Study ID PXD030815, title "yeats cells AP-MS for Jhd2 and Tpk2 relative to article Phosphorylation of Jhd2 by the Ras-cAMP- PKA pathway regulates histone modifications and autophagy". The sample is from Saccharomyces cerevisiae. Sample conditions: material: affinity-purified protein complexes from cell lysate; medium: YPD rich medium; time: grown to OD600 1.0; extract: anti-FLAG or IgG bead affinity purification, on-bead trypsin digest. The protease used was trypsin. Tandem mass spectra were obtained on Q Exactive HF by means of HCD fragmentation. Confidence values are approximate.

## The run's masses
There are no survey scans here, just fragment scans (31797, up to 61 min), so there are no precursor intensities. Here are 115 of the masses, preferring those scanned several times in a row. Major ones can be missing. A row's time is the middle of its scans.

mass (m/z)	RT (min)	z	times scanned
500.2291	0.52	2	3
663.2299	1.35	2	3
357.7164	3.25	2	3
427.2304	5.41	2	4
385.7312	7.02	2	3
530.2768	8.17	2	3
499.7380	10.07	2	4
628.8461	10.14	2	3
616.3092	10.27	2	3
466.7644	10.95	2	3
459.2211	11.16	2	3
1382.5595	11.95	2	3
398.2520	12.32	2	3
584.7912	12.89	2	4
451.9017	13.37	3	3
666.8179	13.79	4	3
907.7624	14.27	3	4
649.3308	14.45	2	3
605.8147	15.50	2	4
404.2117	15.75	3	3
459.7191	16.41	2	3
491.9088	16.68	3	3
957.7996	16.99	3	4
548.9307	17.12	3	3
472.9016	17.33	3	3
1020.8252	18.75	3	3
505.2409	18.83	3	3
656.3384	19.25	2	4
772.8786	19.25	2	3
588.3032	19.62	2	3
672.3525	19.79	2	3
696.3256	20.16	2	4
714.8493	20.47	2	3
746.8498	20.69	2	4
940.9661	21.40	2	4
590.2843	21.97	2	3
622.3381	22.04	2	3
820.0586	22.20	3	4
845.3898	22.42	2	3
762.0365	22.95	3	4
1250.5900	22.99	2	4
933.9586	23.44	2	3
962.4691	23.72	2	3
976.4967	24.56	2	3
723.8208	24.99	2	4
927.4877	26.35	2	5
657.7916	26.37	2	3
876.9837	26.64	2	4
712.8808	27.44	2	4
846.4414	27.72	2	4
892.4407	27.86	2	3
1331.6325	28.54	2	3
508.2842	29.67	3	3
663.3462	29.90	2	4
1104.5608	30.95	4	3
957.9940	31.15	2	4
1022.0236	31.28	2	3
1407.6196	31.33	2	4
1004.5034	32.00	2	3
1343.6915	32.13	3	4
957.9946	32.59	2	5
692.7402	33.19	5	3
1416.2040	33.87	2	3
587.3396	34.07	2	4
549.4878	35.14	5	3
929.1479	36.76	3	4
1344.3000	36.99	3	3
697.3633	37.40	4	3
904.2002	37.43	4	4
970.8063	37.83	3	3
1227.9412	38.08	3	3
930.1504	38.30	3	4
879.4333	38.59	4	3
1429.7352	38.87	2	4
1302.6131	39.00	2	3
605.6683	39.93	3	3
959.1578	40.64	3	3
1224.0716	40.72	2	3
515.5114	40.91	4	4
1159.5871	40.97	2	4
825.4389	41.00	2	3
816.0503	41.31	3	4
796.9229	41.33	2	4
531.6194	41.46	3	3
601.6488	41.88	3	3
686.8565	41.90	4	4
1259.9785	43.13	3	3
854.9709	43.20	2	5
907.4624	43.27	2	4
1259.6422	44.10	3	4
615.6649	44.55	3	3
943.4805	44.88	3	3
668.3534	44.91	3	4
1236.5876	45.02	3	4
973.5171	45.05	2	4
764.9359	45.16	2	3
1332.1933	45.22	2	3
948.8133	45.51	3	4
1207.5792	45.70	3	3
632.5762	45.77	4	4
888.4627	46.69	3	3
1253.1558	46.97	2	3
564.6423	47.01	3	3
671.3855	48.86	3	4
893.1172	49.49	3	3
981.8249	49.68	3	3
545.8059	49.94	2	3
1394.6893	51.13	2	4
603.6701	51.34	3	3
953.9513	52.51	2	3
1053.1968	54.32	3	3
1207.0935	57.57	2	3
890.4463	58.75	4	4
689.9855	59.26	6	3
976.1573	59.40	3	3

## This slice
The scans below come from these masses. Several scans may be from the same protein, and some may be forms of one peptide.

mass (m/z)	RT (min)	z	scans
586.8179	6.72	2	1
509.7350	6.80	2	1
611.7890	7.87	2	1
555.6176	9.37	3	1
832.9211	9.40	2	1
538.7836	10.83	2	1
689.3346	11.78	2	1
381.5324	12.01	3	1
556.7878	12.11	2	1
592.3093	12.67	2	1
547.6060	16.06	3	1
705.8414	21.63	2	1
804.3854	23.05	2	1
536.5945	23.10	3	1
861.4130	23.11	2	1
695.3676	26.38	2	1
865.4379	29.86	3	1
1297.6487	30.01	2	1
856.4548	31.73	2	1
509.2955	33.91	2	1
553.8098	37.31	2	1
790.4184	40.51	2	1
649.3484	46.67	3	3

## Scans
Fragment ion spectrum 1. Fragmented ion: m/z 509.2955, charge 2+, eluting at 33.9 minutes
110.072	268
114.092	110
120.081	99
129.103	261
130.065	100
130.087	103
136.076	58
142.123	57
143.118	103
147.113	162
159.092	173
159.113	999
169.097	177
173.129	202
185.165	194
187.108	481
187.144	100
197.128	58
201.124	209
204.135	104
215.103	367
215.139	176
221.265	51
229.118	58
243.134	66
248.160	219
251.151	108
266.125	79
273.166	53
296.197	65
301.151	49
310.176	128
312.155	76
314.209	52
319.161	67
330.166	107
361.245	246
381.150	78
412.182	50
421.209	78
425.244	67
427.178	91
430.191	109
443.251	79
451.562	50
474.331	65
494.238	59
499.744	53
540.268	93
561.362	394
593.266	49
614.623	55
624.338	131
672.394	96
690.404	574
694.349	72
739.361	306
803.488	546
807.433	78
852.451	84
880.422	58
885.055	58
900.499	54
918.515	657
Matched peaks:
ion	m/z
y_1	147.113
y_2	248.160
y_3	361.245
y_4	474.331
y_5	561.362
y_6	690.404
y_7	803.488
y_8	918.515
b_2	215.103
y_1-H2O	129.103
y_1-NH3	130.087
y_6-H2O	672.394
y_8-H2O	900.499
b_3-H2O	310.176
a_2	187.108
SI-CO internal	173.129
LT-CO internal	187.144
LT-H2O internal	197.128
SI internal	201.124
LT internal	215.139
DI internal	229.118
IE internal	243.134
SIL-H2O internal	296.197
IES-H2O internal	312.155
SIL internal	314.209
IES internal	330.166
IESI internal	443.251
Interpretation: VDIESILTK
Certainty: confident

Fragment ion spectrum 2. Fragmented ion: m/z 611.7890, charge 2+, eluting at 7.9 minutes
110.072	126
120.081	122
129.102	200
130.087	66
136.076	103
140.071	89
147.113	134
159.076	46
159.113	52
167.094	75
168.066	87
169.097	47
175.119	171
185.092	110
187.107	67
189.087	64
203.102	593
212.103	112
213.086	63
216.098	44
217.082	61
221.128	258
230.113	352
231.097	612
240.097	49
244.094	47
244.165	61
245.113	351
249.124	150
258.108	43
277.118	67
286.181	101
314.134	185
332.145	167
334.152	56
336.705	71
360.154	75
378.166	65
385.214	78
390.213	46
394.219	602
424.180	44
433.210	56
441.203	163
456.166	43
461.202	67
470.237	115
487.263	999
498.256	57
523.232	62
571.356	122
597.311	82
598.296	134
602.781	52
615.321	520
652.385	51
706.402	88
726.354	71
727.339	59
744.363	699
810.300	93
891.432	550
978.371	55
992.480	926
Matched peaks:
ion	m/z
y_1	175.119
y_3	390.213
y_4	487.263
y_5	615.321
y_6	744.363
y_7	891.432
y_8	992.480
b_2	231.097
b_3	332.145
y_4-NH3	470.237
y_5-H2O	597.311
y_5-NH3	598.296
y_6-H2O	726.354
y_6-NH3	727.339
b_2-H2O	213.086
b_3-H2O	314.134
b_4-H2O	461.202
a_2	203.102
precursor-H2O 2+	602.781
PS internal	185.092
SQ internal	216.098
TF-CO internal	221.128
EQ-CO internal	230.113
EQ-H2O internal	240.097
TF internal	249.124
EQ internal	258.108
FE internal	277.118
ETF-H2O internal	360.154
ETF internal	378.166
imm. F	120.081
Interpretation: TETFEQPSQR
Certainty: confident

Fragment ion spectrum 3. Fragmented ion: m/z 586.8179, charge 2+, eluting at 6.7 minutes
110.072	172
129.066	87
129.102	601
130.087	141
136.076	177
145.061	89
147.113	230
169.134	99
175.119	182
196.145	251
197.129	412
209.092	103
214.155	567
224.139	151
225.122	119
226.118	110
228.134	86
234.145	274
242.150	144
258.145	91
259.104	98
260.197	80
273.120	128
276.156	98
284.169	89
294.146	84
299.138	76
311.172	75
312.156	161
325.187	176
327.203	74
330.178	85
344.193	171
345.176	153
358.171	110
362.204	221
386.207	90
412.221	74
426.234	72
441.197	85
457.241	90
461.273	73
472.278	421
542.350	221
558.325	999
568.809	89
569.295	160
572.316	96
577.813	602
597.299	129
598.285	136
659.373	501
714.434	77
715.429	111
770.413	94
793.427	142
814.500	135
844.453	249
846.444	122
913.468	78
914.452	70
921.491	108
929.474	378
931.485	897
Matched peaks:
ion	m/z
y_1	147.113
y_2	234.145
y_3	362.204
y_4	461.273
y_5	558.325
y_6	659.373
y_8	844.453
y_9	931.485
b_2	242.150
b_4	386.207
y_1-H2O	129.102
y_1-NH3	130.087
y_3-H2O	344.193
y_3-NH3	345.176
y_9-H2O	913.468
y_9-NH3	914.452
y_9-H2O 2+	457.241
b_2-H2O	224.139
b_2-NH3	225.122
b_3-H2O	311.172
b_3-NH3	312.156
b_6-H2O	597.299
b_6-NH3	598.285
b_8-H2O	793.427
a_2	214.155
precursor-H2O 2+	577.813
SG internal	145.061
PV-CO internal	169.134
PV internal	197.129
VQ internal	228.134
LSG internal	258.145
SGQ internal	273.120
PVQ internal	325.187
PVQS internal	412.221
QTPV internal	426.234
Interpretation: QLSGQTPVQSK
Certainty: confident

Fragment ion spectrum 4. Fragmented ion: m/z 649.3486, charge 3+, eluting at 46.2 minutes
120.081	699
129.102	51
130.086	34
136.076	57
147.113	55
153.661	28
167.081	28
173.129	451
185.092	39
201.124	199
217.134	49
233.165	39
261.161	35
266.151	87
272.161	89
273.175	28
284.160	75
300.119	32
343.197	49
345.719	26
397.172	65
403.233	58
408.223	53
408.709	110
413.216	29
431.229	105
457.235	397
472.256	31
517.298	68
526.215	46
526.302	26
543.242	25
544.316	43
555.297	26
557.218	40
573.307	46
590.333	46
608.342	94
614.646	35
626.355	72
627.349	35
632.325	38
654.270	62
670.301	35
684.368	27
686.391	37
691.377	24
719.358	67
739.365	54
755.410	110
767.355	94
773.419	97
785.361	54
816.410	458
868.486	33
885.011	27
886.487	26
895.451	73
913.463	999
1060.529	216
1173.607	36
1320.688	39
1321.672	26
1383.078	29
Matched peaks: -
Interpretation: unknown

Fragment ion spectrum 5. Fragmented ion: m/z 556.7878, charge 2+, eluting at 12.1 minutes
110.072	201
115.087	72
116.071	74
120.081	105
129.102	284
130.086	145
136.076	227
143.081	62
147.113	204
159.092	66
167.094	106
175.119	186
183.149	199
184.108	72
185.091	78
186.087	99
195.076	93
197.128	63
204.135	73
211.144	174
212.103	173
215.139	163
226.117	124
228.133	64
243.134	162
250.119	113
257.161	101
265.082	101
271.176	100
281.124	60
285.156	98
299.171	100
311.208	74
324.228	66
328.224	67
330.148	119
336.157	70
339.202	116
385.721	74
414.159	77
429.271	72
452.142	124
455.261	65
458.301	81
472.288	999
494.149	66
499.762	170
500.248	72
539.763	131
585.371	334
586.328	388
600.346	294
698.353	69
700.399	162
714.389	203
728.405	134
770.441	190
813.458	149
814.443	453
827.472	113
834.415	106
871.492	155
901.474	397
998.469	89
Matched peaks:
ion	m/z
y_1	175.119
y_4	472.288
y_5	585.371
y_6	700.399
y_7	814.443
y_8	901.474
y_9 2+	499.762
b_2	212.103
y_4-NH3	455.261
b_2-NH3	195.076
b_3-H2O	281.124
a_2	184.108
IPL internal	324.228
PSND internal	414.159
Interpretation: NPSNDIPLSR
Certainty: confident

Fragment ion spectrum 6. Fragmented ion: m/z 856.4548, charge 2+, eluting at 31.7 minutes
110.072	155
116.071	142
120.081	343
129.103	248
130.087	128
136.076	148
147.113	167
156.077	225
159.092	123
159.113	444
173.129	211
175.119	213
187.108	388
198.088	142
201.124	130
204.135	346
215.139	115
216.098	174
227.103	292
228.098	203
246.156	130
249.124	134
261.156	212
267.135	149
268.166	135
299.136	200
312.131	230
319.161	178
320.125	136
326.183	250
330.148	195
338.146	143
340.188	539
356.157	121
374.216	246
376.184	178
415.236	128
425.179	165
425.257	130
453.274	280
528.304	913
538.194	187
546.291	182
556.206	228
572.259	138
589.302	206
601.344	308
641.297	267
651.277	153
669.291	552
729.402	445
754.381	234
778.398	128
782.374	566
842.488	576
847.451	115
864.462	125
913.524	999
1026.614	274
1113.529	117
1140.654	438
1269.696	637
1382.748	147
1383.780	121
Matched peaks:
ion	m/z
y_1	175.119
y_2	246.156
y_3	374.216
y_5	601.344
y_6	729.402
y_7	842.488
y_8	913.524
y_9	1026.614
y_10	1140.654
y_11	1269.696
b_4-H2O	312.131
b_7-NH3	669.291
b_8-NH3	782.374
precursor-H2O 2+	847.451
Interpretation: GGSQIENLALQNIQAR
Certainty: confident

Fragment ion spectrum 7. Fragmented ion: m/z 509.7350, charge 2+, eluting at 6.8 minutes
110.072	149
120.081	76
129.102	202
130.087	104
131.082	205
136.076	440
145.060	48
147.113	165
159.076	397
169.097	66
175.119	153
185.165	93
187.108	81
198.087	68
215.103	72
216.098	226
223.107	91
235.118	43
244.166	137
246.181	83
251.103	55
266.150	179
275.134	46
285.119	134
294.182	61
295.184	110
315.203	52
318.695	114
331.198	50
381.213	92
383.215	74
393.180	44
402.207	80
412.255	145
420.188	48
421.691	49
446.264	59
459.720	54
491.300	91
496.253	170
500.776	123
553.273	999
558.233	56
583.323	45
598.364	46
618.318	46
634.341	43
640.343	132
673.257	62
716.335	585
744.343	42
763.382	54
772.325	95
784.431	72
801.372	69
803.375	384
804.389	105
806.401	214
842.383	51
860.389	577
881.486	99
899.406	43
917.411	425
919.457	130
Matched peaks:
ion	m/z
y_1	175.119
y_4	496.253
y_5	553.273
y_6	716.335
y_7	803.375
y_8	860.389
y_9	917.411
b_2	159.076
b_3	216.098
y_7-H2O 2+	393.180
y_8-H2O	842.383
y_8-H2O 2+	421.691
y_9-H2O	899.406
b_3-H2O	198.087
b_4-H2O	285.119
a_2	131.082
GS internal	145.060
SY-CO internal	223.107
SY internal	251.103
imm. Y	136.076
Interpretation: TGGSYGGTYR
Certainty: confident

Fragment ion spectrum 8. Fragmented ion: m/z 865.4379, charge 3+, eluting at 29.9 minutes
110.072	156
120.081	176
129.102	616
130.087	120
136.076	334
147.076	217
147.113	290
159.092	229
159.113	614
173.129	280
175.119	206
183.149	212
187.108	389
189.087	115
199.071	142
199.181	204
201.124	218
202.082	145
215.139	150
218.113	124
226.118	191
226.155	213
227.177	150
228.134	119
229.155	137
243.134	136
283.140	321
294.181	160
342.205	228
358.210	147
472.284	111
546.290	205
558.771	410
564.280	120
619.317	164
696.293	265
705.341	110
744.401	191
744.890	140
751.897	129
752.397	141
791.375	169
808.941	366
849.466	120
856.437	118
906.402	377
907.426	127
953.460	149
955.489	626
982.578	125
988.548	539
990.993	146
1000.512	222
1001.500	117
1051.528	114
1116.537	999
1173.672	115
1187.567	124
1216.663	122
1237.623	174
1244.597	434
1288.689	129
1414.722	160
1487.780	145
Matched peaks:
ion	m/z
y_1	147.113
y_6	791.375
y_7	906.402
y_9	1116.537
y_9 2+	558.771
y_10	1187.567
y_11	1244.597
y_18 2+	990.993
b_2	187.108
b_9	955.489
b_12	1237.623
b_12 2+	619.317
y_1-H2O	129.102
y_1-NH3	130.087
a_2	159.113
GAP internal	226.118
GIG internal	228.134
PQG internal	283.140
imm. F	120.081
Interpretation: SVDSPKPPFPQGIGAPIDEQNC[Carbamidomethyl]IK
Certainty: fairly confident

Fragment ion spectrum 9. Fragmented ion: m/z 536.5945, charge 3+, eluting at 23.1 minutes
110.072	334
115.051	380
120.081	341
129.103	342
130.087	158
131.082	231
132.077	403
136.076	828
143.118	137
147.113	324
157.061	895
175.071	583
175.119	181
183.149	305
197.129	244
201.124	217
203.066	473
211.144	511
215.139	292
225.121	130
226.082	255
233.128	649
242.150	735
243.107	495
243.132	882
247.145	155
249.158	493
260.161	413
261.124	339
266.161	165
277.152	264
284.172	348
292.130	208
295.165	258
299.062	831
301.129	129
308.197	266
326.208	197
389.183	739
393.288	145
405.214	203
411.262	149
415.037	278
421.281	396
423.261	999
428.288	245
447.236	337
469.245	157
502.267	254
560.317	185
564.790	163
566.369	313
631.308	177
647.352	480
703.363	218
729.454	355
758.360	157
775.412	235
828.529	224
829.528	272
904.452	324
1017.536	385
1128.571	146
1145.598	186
Matched peaks:
ion	m/z
y_1	147.113
y_2	284.172
y_3	447.236
y_4	560.317
y_5	647.352
y_6	775.412
y_7	904.452
y_8	1017.536
y_9	1145.598
y_11 2+	703.363
y_11 3+	469.245
b_2	203.066
y_1-H2O	129.103
y_1-NH3	130.087
y_2-H2O	266.161
y_9-NH3	1128.571
y_9-NH3 2+	564.790
a_2	175.071
PYQ internal	389.183
YQL internal	405.214
PYQL internal	502.267
PYQLE internal	631.308
imm. H	110.072
imm. Y	136.076
Interpretation: SDPYQLEQSLYHK
Certainty: confident

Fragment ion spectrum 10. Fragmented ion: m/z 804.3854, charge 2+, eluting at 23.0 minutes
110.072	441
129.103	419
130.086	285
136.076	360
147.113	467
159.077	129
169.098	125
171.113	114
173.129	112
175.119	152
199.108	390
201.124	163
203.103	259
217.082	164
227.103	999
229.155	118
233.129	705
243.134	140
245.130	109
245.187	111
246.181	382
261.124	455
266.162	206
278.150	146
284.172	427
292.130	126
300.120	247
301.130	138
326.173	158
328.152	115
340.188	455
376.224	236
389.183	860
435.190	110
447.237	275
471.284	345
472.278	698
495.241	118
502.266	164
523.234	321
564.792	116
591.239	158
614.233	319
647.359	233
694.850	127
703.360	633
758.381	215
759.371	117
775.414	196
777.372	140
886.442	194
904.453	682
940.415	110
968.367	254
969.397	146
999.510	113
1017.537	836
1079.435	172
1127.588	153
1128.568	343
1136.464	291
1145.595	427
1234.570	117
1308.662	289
Same neutral mass as scan 9, at another charge and at about the same time. Recurring here: that scan's y_1, y_2, y_3, y_6, y_7, y_8, y_9 and y_11 2+.
Matched peaks:
ion	m/z
y_1	147.113
y_2	284.172
y_3	447.237
y_6	775.414
y_7	904.453
y_8	1017.537
y_9	1145.595
y_10	1308.662
y_11 2+	703.360
b_3	300.120
b_5	591.239
y_1-H2O	129.103
y_1-NH3	130.086
y_2-H2O	266.162
y_6-NH3	758.381
y_7-H2O	886.442
y_9-H2O	1127.588
y_9-NH3	1128.568
y_9-NH3 2+	564.792
y_11-NH3 2+	694.850
PYQ internal	389.183
PYQL internal	502.266
PYQLEQ internal	759.371
imm. H	110.072
imm. Y	136.076
Interpretation: SDPYQLEQSLYHK
Certainty: confident

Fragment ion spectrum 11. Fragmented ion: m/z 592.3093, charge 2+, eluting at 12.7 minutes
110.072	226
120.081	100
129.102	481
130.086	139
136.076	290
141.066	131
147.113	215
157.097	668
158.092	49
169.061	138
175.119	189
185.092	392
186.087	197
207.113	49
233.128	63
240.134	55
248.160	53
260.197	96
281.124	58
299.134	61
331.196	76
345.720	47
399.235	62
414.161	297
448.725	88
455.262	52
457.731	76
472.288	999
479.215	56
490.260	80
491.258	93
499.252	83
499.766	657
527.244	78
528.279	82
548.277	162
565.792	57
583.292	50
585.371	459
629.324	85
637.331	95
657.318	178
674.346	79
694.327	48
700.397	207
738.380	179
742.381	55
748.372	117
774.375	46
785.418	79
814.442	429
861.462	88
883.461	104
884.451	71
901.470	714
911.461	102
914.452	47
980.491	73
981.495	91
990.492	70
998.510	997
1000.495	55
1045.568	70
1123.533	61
Compared with scan 5, the neutral mass is about 71.04 Da heavier. Shared peaks include scan 5's y_1, y_4, y_5, y_6, y_7, y_8 and y_9 2+.
Matched peaks:
ion	m/z
y_1	175.119
y_4	472.288
y_5	585.371
y_6	700.397
y_7	814.442
y_8	901.470
y_9 2+	499.766
b_2	186.087
y_4-NH3	455.262
y_8-H2O	883.461
y_8-NH3	884.451
y_9-NH3	981.495
y_9-NH3 2+	491.258
y_10-NH3 2+	548.277
b_2-NH3	169.061
a_2	158.092
PS-CO internal	157.097
PS internal	185.092
NPS-H2O internal	281.124
NPS internal	299.134
PSND internal	414.161
PSNDI internal	527.244
Interpretation: ANPSNDIPLSR
Certainty: confident

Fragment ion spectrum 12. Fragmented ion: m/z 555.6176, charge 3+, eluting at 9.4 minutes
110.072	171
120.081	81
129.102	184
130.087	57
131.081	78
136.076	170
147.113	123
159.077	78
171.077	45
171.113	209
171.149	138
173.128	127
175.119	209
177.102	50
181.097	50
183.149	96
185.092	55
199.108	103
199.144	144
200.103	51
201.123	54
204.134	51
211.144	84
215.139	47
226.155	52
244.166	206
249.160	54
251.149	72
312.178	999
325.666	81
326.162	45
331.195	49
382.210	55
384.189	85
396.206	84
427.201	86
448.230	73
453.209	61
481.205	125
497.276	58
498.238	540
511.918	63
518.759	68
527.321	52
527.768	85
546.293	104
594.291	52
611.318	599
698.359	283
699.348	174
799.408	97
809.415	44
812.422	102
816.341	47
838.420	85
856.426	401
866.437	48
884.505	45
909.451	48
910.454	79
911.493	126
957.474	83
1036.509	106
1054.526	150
Matched peaks:
ion	m/z
y_1	175.119
y_2	312.178
y_3	427.201
y_4	498.238
y_6	698.359
y_7	799.408
y_8	856.426
y_9	957.474
y_10 2+	527.768
b_2	211.144
b_5	497.276
b_6	611.318
b_8	809.415
b_9	866.437
b_11	1054.526
y_8-H2O	838.420
y_10-H2O 2+	518.759
b_6-NH3	594.291
b_11-H2O	1036.509
a_2	183.149
TG-CO internal	131.081
TG internal	159.077
PT-CO internal	171.113
SI-CO internal	173.128
PT-H2O internal	181.097
PT internal	199.108
SI internal	201.123
PTGQ internal	384.189
imm. H	110.072
Interpretation: IPTGQNPTGTSIADHR
Certainty: confident

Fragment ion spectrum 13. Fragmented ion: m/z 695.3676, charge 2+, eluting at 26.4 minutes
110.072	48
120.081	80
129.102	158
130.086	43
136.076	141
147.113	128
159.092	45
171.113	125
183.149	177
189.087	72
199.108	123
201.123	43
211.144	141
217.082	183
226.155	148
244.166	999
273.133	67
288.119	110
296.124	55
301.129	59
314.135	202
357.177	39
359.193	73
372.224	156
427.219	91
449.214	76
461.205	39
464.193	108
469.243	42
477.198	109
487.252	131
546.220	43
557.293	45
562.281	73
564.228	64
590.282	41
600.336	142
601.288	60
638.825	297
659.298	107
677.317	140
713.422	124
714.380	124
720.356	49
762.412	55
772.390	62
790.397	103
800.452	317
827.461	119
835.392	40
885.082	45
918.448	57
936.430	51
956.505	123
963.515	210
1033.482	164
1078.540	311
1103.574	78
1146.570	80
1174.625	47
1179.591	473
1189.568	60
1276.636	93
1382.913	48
Matched peaks:
ion	m/z
y_1	147.113
y_2	244.166
y_3	359.193
y_4	487.252
y_5	600.336
y_6	713.422
y_7	800.452
y_8	963.515
y_9	1078.540
y_10	1179.591
y_11	1276.636
y_11 2+	638.825
b_2	211.144
b_4	427.219
b_5	590.282
b_6	677.317
b_7	790.397
b_10	1146.570
y_1-H2O	129.102
y_1-NH3	130.086
y_2-H2O	226.155
y_4-H2O	469.243
b_6-H2O	659.298
b_7-H2O	772.390
a_2	183.149
PT-CO internal	171.113
TD-CO internal	189.087
PT internal	199.108
SL internal	201.123
TD internal	217.082
PTD-H2O internal	296.124
PTD internal	314.135
IQD internal	357.177
PTDY internal	477.198
PTDYS internal	564.228
imm. Y	136.076
Interpretation: LPTDYSLIQDPK
Certainty: confident

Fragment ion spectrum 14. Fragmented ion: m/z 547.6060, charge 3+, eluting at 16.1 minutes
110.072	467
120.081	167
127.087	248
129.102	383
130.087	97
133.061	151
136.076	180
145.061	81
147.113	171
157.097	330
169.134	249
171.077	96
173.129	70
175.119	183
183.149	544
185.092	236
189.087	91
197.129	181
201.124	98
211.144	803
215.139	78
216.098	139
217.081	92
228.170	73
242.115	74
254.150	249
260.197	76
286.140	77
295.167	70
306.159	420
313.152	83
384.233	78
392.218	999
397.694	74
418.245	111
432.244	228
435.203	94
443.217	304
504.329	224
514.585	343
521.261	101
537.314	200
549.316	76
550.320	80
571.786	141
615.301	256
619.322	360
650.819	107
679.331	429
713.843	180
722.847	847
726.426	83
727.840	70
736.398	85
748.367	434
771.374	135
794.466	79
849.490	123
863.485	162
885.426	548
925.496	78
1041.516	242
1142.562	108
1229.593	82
Matched peaks:
ion	m/z
y_1	175.119
y_2	306.159
y_3	435.203
y_5	619.322
y_6	748.367
y_7	885.426
y_7 2+	443.217
y_9	1041.516
y_9 2+	521.261
y_10	1142.562
y_10 2+	571.786
y_11	1229.593
y_11 2+	615.301
y_12 2+	650.819
y_13 2+	679.331
y_14 2+	722.847
y_15 2+	771.374
y_15 3+	514.585
b_2	197.129
y_14-H2O 2+	713.843
a_2	169.134
GV-CO internal	129.102
SG internal	145.061
GV internal	157.097
ST-H2O internal	171.077
PS internal	185.092
ST internal	189.087
SGA internal	216.098
PSG internal	242.115
PSGA internal	313.152
imm. H	110.072
Interpretation: VPSGASTGVHEALEMR
Certainty: confident

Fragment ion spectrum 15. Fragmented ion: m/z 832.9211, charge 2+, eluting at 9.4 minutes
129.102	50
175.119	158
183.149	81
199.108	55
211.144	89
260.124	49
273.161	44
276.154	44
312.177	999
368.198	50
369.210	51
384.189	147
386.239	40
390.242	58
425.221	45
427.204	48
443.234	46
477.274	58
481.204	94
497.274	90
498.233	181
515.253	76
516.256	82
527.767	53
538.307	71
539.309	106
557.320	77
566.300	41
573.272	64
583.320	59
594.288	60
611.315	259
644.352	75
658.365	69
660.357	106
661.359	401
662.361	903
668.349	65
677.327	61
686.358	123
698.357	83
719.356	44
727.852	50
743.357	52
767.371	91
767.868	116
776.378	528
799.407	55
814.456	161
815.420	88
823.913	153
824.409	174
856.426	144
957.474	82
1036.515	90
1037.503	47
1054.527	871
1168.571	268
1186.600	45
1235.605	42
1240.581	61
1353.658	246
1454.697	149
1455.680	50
The same neutral mass as scan 12, in a different charge state and at about the same time. Recurring here: that scan's y_1, y_2, y_3, y_6, y_7, y_8, y_9 and y_10 2+.
Matched peaks:
ion	m/z
y_1	175.119
y_2	312.177
y_3	427.204
y_6	698.357
y_7	799.407
y_8	856.426
y_9	957.474
y_10 2+	527.767
y_11	1168.571
y_13 2+	677.327
y_14	1454.697
y_14 2+	727.852
y_15 2+	776.378
b_2	211.144
b_4	369.210
b_5	497.274
b_6	611.315
b_14	1353.658
y_15-H2O 2+	767.371
y_15-NH3 2+	767.868
b_6-NH3	594.288
a_2	183.149
a_6	583.320
precursor-H2O 2+	823.913
precursor-NH3 2+	824.409
PT internal	199.108
TGT internal	260.124
PTGQ internal	384.189
PTGQN internal	498.233
Interpretation: IPTGQNPTGTSIADHR
Certainty: confident

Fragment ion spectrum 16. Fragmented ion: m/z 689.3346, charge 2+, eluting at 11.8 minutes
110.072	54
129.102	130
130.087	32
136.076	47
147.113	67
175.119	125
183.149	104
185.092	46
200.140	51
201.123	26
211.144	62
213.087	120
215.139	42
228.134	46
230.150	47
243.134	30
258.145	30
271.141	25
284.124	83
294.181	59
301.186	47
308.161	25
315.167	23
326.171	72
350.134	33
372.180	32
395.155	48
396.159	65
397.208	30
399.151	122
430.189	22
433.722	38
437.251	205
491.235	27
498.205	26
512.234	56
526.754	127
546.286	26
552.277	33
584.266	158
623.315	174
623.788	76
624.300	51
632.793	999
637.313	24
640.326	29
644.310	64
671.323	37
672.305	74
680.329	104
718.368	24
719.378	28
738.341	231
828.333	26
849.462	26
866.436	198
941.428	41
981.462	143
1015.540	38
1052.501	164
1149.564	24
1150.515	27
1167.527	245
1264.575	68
Matched peaks:
ion	m/z
y_1	175.119
y_3	437.251
y_4	552.277
y_5	623.315
y_6	738.341
y_7	866.436
y_7 2+	433.722
y_8	981.462
y_8 2+	491.235
y_9	1052.501
y_9 2+	526.754
y_10	1167.527
y_10 2+	584.266
y_11	1264.575
y_11 2+	632.793
b_2	211.144
b_3	326.171
b_4	397.208
b_5	512.234
b_6	640.326
b_9	941.428
y_11-H2O 2+	623.788
b_3-H2O	308.161
a_2	183.149
precursor-H2O 2+	680.329
PD-CO internal	185.092
PD internal	213.087
PDA internal	284.124
ADK internal	315.167
ADY internal	350.134
PDAD internal	399.151
imm. Y	136.076
Interpretation: LPDADKDADYVR
Certainty: confident

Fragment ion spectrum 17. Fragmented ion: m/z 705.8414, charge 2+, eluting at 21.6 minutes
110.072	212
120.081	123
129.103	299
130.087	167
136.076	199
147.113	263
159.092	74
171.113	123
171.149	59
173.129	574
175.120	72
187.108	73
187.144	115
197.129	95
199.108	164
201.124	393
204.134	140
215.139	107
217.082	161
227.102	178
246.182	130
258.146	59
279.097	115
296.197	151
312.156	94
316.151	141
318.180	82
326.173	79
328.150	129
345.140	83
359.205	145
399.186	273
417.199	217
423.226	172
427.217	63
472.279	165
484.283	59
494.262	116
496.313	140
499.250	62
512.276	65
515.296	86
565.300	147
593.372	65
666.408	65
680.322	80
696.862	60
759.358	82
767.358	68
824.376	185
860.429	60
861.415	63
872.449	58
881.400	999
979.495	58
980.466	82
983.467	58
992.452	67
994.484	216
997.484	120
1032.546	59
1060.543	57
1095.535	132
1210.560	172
Matched peaks:
ion	m/z
y_1	147.113
y_3	423.226
y_4	494.262
y_5	565.300
y_6	680.322
y_7	767.358
y_8	824.376
y_9	881.400
y_10	994.484
y_11	1095.535
y_12	1210.560
b_2	201.124
b_3	316.151
b_4	417.199
y_1-H2O	129.103
y_1-NH3	130.087
y_2-H2O	258.146
b_4-H2O	399.186
b_5-H2O	512.276
a_2	173.129
IG internal	171.113
TI-CO internal	187.144
TI-H2O internal	197.129
TI internal	215.139
DT internal	217.082
SDAA internal	345.140
imm. F	120.081
Interpretation: SLDTIGGSDAAFEK
Certainty: confident

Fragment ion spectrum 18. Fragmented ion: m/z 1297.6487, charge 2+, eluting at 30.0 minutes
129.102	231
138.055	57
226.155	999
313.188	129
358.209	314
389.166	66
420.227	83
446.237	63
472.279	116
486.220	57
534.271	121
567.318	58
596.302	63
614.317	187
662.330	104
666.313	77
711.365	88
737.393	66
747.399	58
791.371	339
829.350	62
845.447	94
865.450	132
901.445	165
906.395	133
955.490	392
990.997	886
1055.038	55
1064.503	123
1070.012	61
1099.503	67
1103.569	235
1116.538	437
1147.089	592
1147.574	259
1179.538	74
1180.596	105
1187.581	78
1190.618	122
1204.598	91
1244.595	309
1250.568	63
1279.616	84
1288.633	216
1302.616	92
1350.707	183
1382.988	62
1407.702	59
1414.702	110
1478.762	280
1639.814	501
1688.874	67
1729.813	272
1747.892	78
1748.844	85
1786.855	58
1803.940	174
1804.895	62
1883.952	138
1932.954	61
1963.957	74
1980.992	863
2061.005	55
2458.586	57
Same neutral mass as scan 8, in a different charge state and at about the same time. Recurring here: scan 8's b_9, y_6, y_7, y_9, y_10, y_11 and y_18 2+.
Matched peaks:
ion	m/z
y_3	420.227
y_4	534.271
y_5	662.330
y_6	791.371
y_7	906.395
y_9	1116.538
y_10	1187.581
y_11	1244.595
y_13	1414.702
y_15	1639.814
y_17	1883.952
y_18	1980.992
y_18 2+	990.997
y_19 2+	1055.038
y_20 2+	1103.569
y_21 2+	1147.089
y_22 2+	1204.598
b_4	389.166
b_5	486.220
b_6	614.317
b_7	711.365
b_9	955.490
b_11	1180.596
b_13	1350.707
b_15	1478.762
b_18	1803.940
b_19	1932.954
b_20	2061.005
y_1-H2O	129.102
y_9-NH3	1099.503
y_18-NH3	1963.957
b_6-H2O	596.302
precursor-H2O 2+	1288.633
PK internal	226.155
SPK internal	313.188
Interpretation: SVDSPKPPFPQGIGAPIDEQNC[Carbamidomethyl]IK
Certainty: confident

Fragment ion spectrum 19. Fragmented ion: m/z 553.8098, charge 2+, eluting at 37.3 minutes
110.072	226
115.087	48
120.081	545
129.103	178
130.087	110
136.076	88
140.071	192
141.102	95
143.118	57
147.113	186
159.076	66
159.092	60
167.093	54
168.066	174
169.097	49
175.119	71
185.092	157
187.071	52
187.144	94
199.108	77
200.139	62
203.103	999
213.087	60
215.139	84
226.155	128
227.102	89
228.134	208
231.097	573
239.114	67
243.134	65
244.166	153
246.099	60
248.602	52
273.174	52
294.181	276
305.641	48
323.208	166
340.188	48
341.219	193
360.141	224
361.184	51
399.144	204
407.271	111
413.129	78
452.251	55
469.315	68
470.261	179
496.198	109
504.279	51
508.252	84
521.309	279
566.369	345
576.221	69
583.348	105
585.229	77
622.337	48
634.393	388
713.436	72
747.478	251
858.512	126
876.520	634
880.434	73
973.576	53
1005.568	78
Matched peaks:
ion	m/z
y_1	147.113
y_2	294.181
y_4	521.309
y_5	634.393
y_6	747.478
y_7	876.520
y_8	1005.568
b_2	231.097
b_3	360.141
y_1-H2O	129.103
y_1-NH3	130.087
y_4-NH3	504.279
y_7-H2O	858.512
b_2-H2O	213.087
a_2	203.103
LN-CO internal	200.139
EI-CO internal	215.139
LN internal	228.134
EI internal	243.134
ILN internal	341.219
EILN internal	470.261
imm. F	120.081
Interpretation: TEEILNIFK
Certainty: confident

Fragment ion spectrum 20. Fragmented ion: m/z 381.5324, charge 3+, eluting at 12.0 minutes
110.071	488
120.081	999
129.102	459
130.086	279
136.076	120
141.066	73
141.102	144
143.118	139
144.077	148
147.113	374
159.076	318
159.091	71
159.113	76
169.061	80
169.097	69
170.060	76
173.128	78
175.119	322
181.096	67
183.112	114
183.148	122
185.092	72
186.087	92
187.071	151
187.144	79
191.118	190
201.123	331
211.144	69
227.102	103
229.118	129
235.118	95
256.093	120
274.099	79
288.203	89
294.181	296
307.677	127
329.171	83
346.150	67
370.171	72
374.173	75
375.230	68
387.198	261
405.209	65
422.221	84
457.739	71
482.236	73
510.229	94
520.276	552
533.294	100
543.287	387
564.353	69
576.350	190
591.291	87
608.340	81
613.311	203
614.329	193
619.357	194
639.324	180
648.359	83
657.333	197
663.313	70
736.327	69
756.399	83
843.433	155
Matched peaks:
ion	m/z
y_1	147.113
y_2	294.181
y_4	520.276
y_5	657.333
y_5 2+	329.171
y_6	756.399
y_7	843.433
y_7 2+	422.221
y_8 2+	457.739
b_2	229.118
y_1-H2O	129.102
y_1-NH3	130.086
y_3-H2O	405.209
y_5-H2O	639.324
a_2	201.123
AS-H2O internal	141.066
AS internal	159.076
DA internal	187.071
PE internal	227.102
HP internal	235.118
PEF internal	374.173
imm. H	110.071
imm. F	120.081
Interpretation: IDASVHPEFK
Certainty: confident

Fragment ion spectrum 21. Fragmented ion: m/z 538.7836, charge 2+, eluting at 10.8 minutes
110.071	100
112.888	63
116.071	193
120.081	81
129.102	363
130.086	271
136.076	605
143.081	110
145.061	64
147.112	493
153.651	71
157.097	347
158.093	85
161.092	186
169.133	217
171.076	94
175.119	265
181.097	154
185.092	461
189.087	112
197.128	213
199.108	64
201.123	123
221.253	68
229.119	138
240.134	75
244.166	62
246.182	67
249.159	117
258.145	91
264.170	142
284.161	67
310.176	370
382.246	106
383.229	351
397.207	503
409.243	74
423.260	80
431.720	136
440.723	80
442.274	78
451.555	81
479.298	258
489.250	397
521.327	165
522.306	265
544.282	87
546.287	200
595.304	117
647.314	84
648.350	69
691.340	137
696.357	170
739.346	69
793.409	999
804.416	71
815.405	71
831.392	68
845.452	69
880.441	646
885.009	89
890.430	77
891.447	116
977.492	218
Matched peaks:
ion	m/z
y_1	147.112
y_2	246.182
y_3	409.243
y_5	595.304
y_6	696.357
y_7	793.409
y_7 2+	397.207
y_8	880.441
y_8 2+	440.723
y_9	977.492
y_9 2+	489.250
b_2	197.128
b_3	284.161
b_8	831.392
y_1-H2O	129.102
y_1-NH3	130.086
y_8-H2O 2+	431.720
a_2	169.133
PS-CO internal	157.097
PT-H2O internal	181.097
PS internal	185.092
PT internal	199.108
imm. Y	136.076
Interpretation: VPSPTGEYVK
Certainty: confident

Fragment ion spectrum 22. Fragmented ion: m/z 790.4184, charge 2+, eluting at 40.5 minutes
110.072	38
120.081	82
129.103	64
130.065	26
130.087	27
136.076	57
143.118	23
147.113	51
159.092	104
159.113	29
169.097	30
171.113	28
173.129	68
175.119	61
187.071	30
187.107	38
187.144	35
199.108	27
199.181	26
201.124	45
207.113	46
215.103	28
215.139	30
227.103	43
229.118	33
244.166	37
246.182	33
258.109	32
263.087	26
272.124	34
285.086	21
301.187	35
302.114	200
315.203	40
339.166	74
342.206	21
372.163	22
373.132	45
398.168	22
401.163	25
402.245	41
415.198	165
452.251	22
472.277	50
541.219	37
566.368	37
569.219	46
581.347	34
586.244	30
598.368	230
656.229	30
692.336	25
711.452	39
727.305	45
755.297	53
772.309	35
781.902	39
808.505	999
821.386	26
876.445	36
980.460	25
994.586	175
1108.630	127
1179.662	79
Matched peaks:
ion	m/z
y_1	175.119
y_3	402.245
y_5	598.368
y_6	711.452
y_7	808.505
y_8	994.586
y_9	1108.630
y_10	1179.662
b_2	215.103
b_3	272.124
b_4	401.163
b_6	586.244
y_5-NH3	581.347
b_6-NH3	569.219
b_7-NH3	755.297
a_2	187.107
precursor-NH3 2+	781.902
GE internal	187.071
GEA internal	258.109
imm. W	159.092
Interpretation: VDGEANWPLPVNIR
Certainty: confident

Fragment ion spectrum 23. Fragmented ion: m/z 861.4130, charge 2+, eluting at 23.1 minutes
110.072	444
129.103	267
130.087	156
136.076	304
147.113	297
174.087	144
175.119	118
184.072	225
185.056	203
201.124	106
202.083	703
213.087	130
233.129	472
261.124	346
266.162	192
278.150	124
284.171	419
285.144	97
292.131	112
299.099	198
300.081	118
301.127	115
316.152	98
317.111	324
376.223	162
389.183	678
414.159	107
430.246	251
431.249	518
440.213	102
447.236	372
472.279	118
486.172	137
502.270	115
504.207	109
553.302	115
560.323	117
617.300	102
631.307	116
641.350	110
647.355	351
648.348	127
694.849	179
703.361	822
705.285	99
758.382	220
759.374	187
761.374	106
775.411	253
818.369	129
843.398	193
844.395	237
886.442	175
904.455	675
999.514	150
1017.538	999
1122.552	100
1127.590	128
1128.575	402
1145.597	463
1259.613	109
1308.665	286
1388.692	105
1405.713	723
Compared with scan 9, the neutral mass is about 114.05 Da heavier. Shared peaks include that scan's y_3, y_4, y_5, y_6, y_7, y_8, y_9 and y_11 2+. Shifted by that mass: scan 9's b_2 to 317.111 (b_3 here).
Matched peaks:
ion	m/z
y_1	147.113
y_2	284.171
y_3	447.236
y_4	560.323
y_5	647.355
y_6	775.411
y_7	904.455
y_8	1017.538
y_9	1145.597
y_10	1308.665
y_11	1405.713
y_11 2+	703.361
b_2	202.083
b_3	317.111
b_4	414.159
b_6	705.285
b_7	818.369
y_1-H2O	129.103
y_1-NH3	130.087
y_2-H2O	266.162
y_6-NH3	758.382
y_7-H2O	886.442
y_9-H2O	1127.590
y_9-NH3	1128.575
y_11-NH3	1388.692
y_11-NH3 2+	694.849
b_2-H2O	184.072
b_2-NH3	185.056
b_3-H2O	299.099
b_3-NH3	300.081
a_2	174.087
SL internal	201.124
DP internal	213.087
PY-CO internal	233.129
PY internal	261.124
YQ internal	292.131
PYQ internal	389.183
PYQL internal	502.270
DPYQ internal	504.207
PYQLE internal	631.307
imm. H	110.072
imm. Y	136.076
Interpretation: NSDPYQLEQSLYHK
Certainty: confident

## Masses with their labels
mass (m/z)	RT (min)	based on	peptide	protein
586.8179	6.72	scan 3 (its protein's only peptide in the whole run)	QLSGQTPVQSK	RPL11A (or a close relative) (rests on one peptide)
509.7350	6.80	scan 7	TGGSYGGTYR	CCP1
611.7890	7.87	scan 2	TETFEQPSQR	RPL27A (or a close relative)
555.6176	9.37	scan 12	IPTGQNPTGTSIADHR	ARO8
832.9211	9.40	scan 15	IPTGQNPTGTSIADHR	ARO8
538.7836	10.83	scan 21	VPSPTGEYVK	RPO21
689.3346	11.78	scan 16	LPDADKDADYVR	CCP1
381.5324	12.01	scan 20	IDASVHPEFK	ARO8
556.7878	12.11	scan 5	NPSNDIPLSR	ARO8
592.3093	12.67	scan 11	ANPSNDIPLSR	ARO8
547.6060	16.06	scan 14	VPSGASTGVHEALEMR	ENO2 (or a close relative)
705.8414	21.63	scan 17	SLDTIGGSDAAFEK	RPO21
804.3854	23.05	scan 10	SDPYQLEQSLYHK	ARO8
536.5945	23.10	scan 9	SDPYQLEQSLYHK	ARO8
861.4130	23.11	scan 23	NSDPYQLEQSLYHK	ARO8
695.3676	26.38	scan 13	LPTDYSLIQDPK	CCP1
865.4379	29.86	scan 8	SVDSPKPPFPQGIGAPIDEQNC[Carbamidomethyl]IK	ARO8
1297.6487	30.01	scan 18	SVDSPKPPFPQGIGAPIDEQNC[Carbamidomethyl]IK	ARO8
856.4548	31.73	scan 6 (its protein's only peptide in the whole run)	GGSQIENLALQNIQAR	QNS1 (rests on one peptide)
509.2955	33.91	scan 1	VDIESILTK	GAD1
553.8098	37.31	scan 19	TEEILNIFK	RPO21
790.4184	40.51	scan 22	VDGEANWPLPVNIR	RPO21
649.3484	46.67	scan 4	unlabelled	-

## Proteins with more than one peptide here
- Scans 5, 8, 9, 10, 11, 12, 15, 18, 20 and 23: 7 peptides of Aromatic/aminoadipate aminotransferase 1 (ARO8, P53090). These scans cover residues 56-79, 91-101, 215-230, 404-413 and 417-430 of its 500 residues.
- Scans 7, 13 and 16: 3 peptides of Cytochrome c peroxidase, mitochondrial (CCP1, P00431). These scans cover residues 130-139, 211-222 and 299-310 of its 361 residues.
- Scans 17, 19, 21 and 22: 4 peptides of DNA-directed RNA polymerase II subunit RPB1 (RPO21, P04050). These scans cover residues 204-212, 882-895, 948-961 and 1291-1300 of its 1733 residues.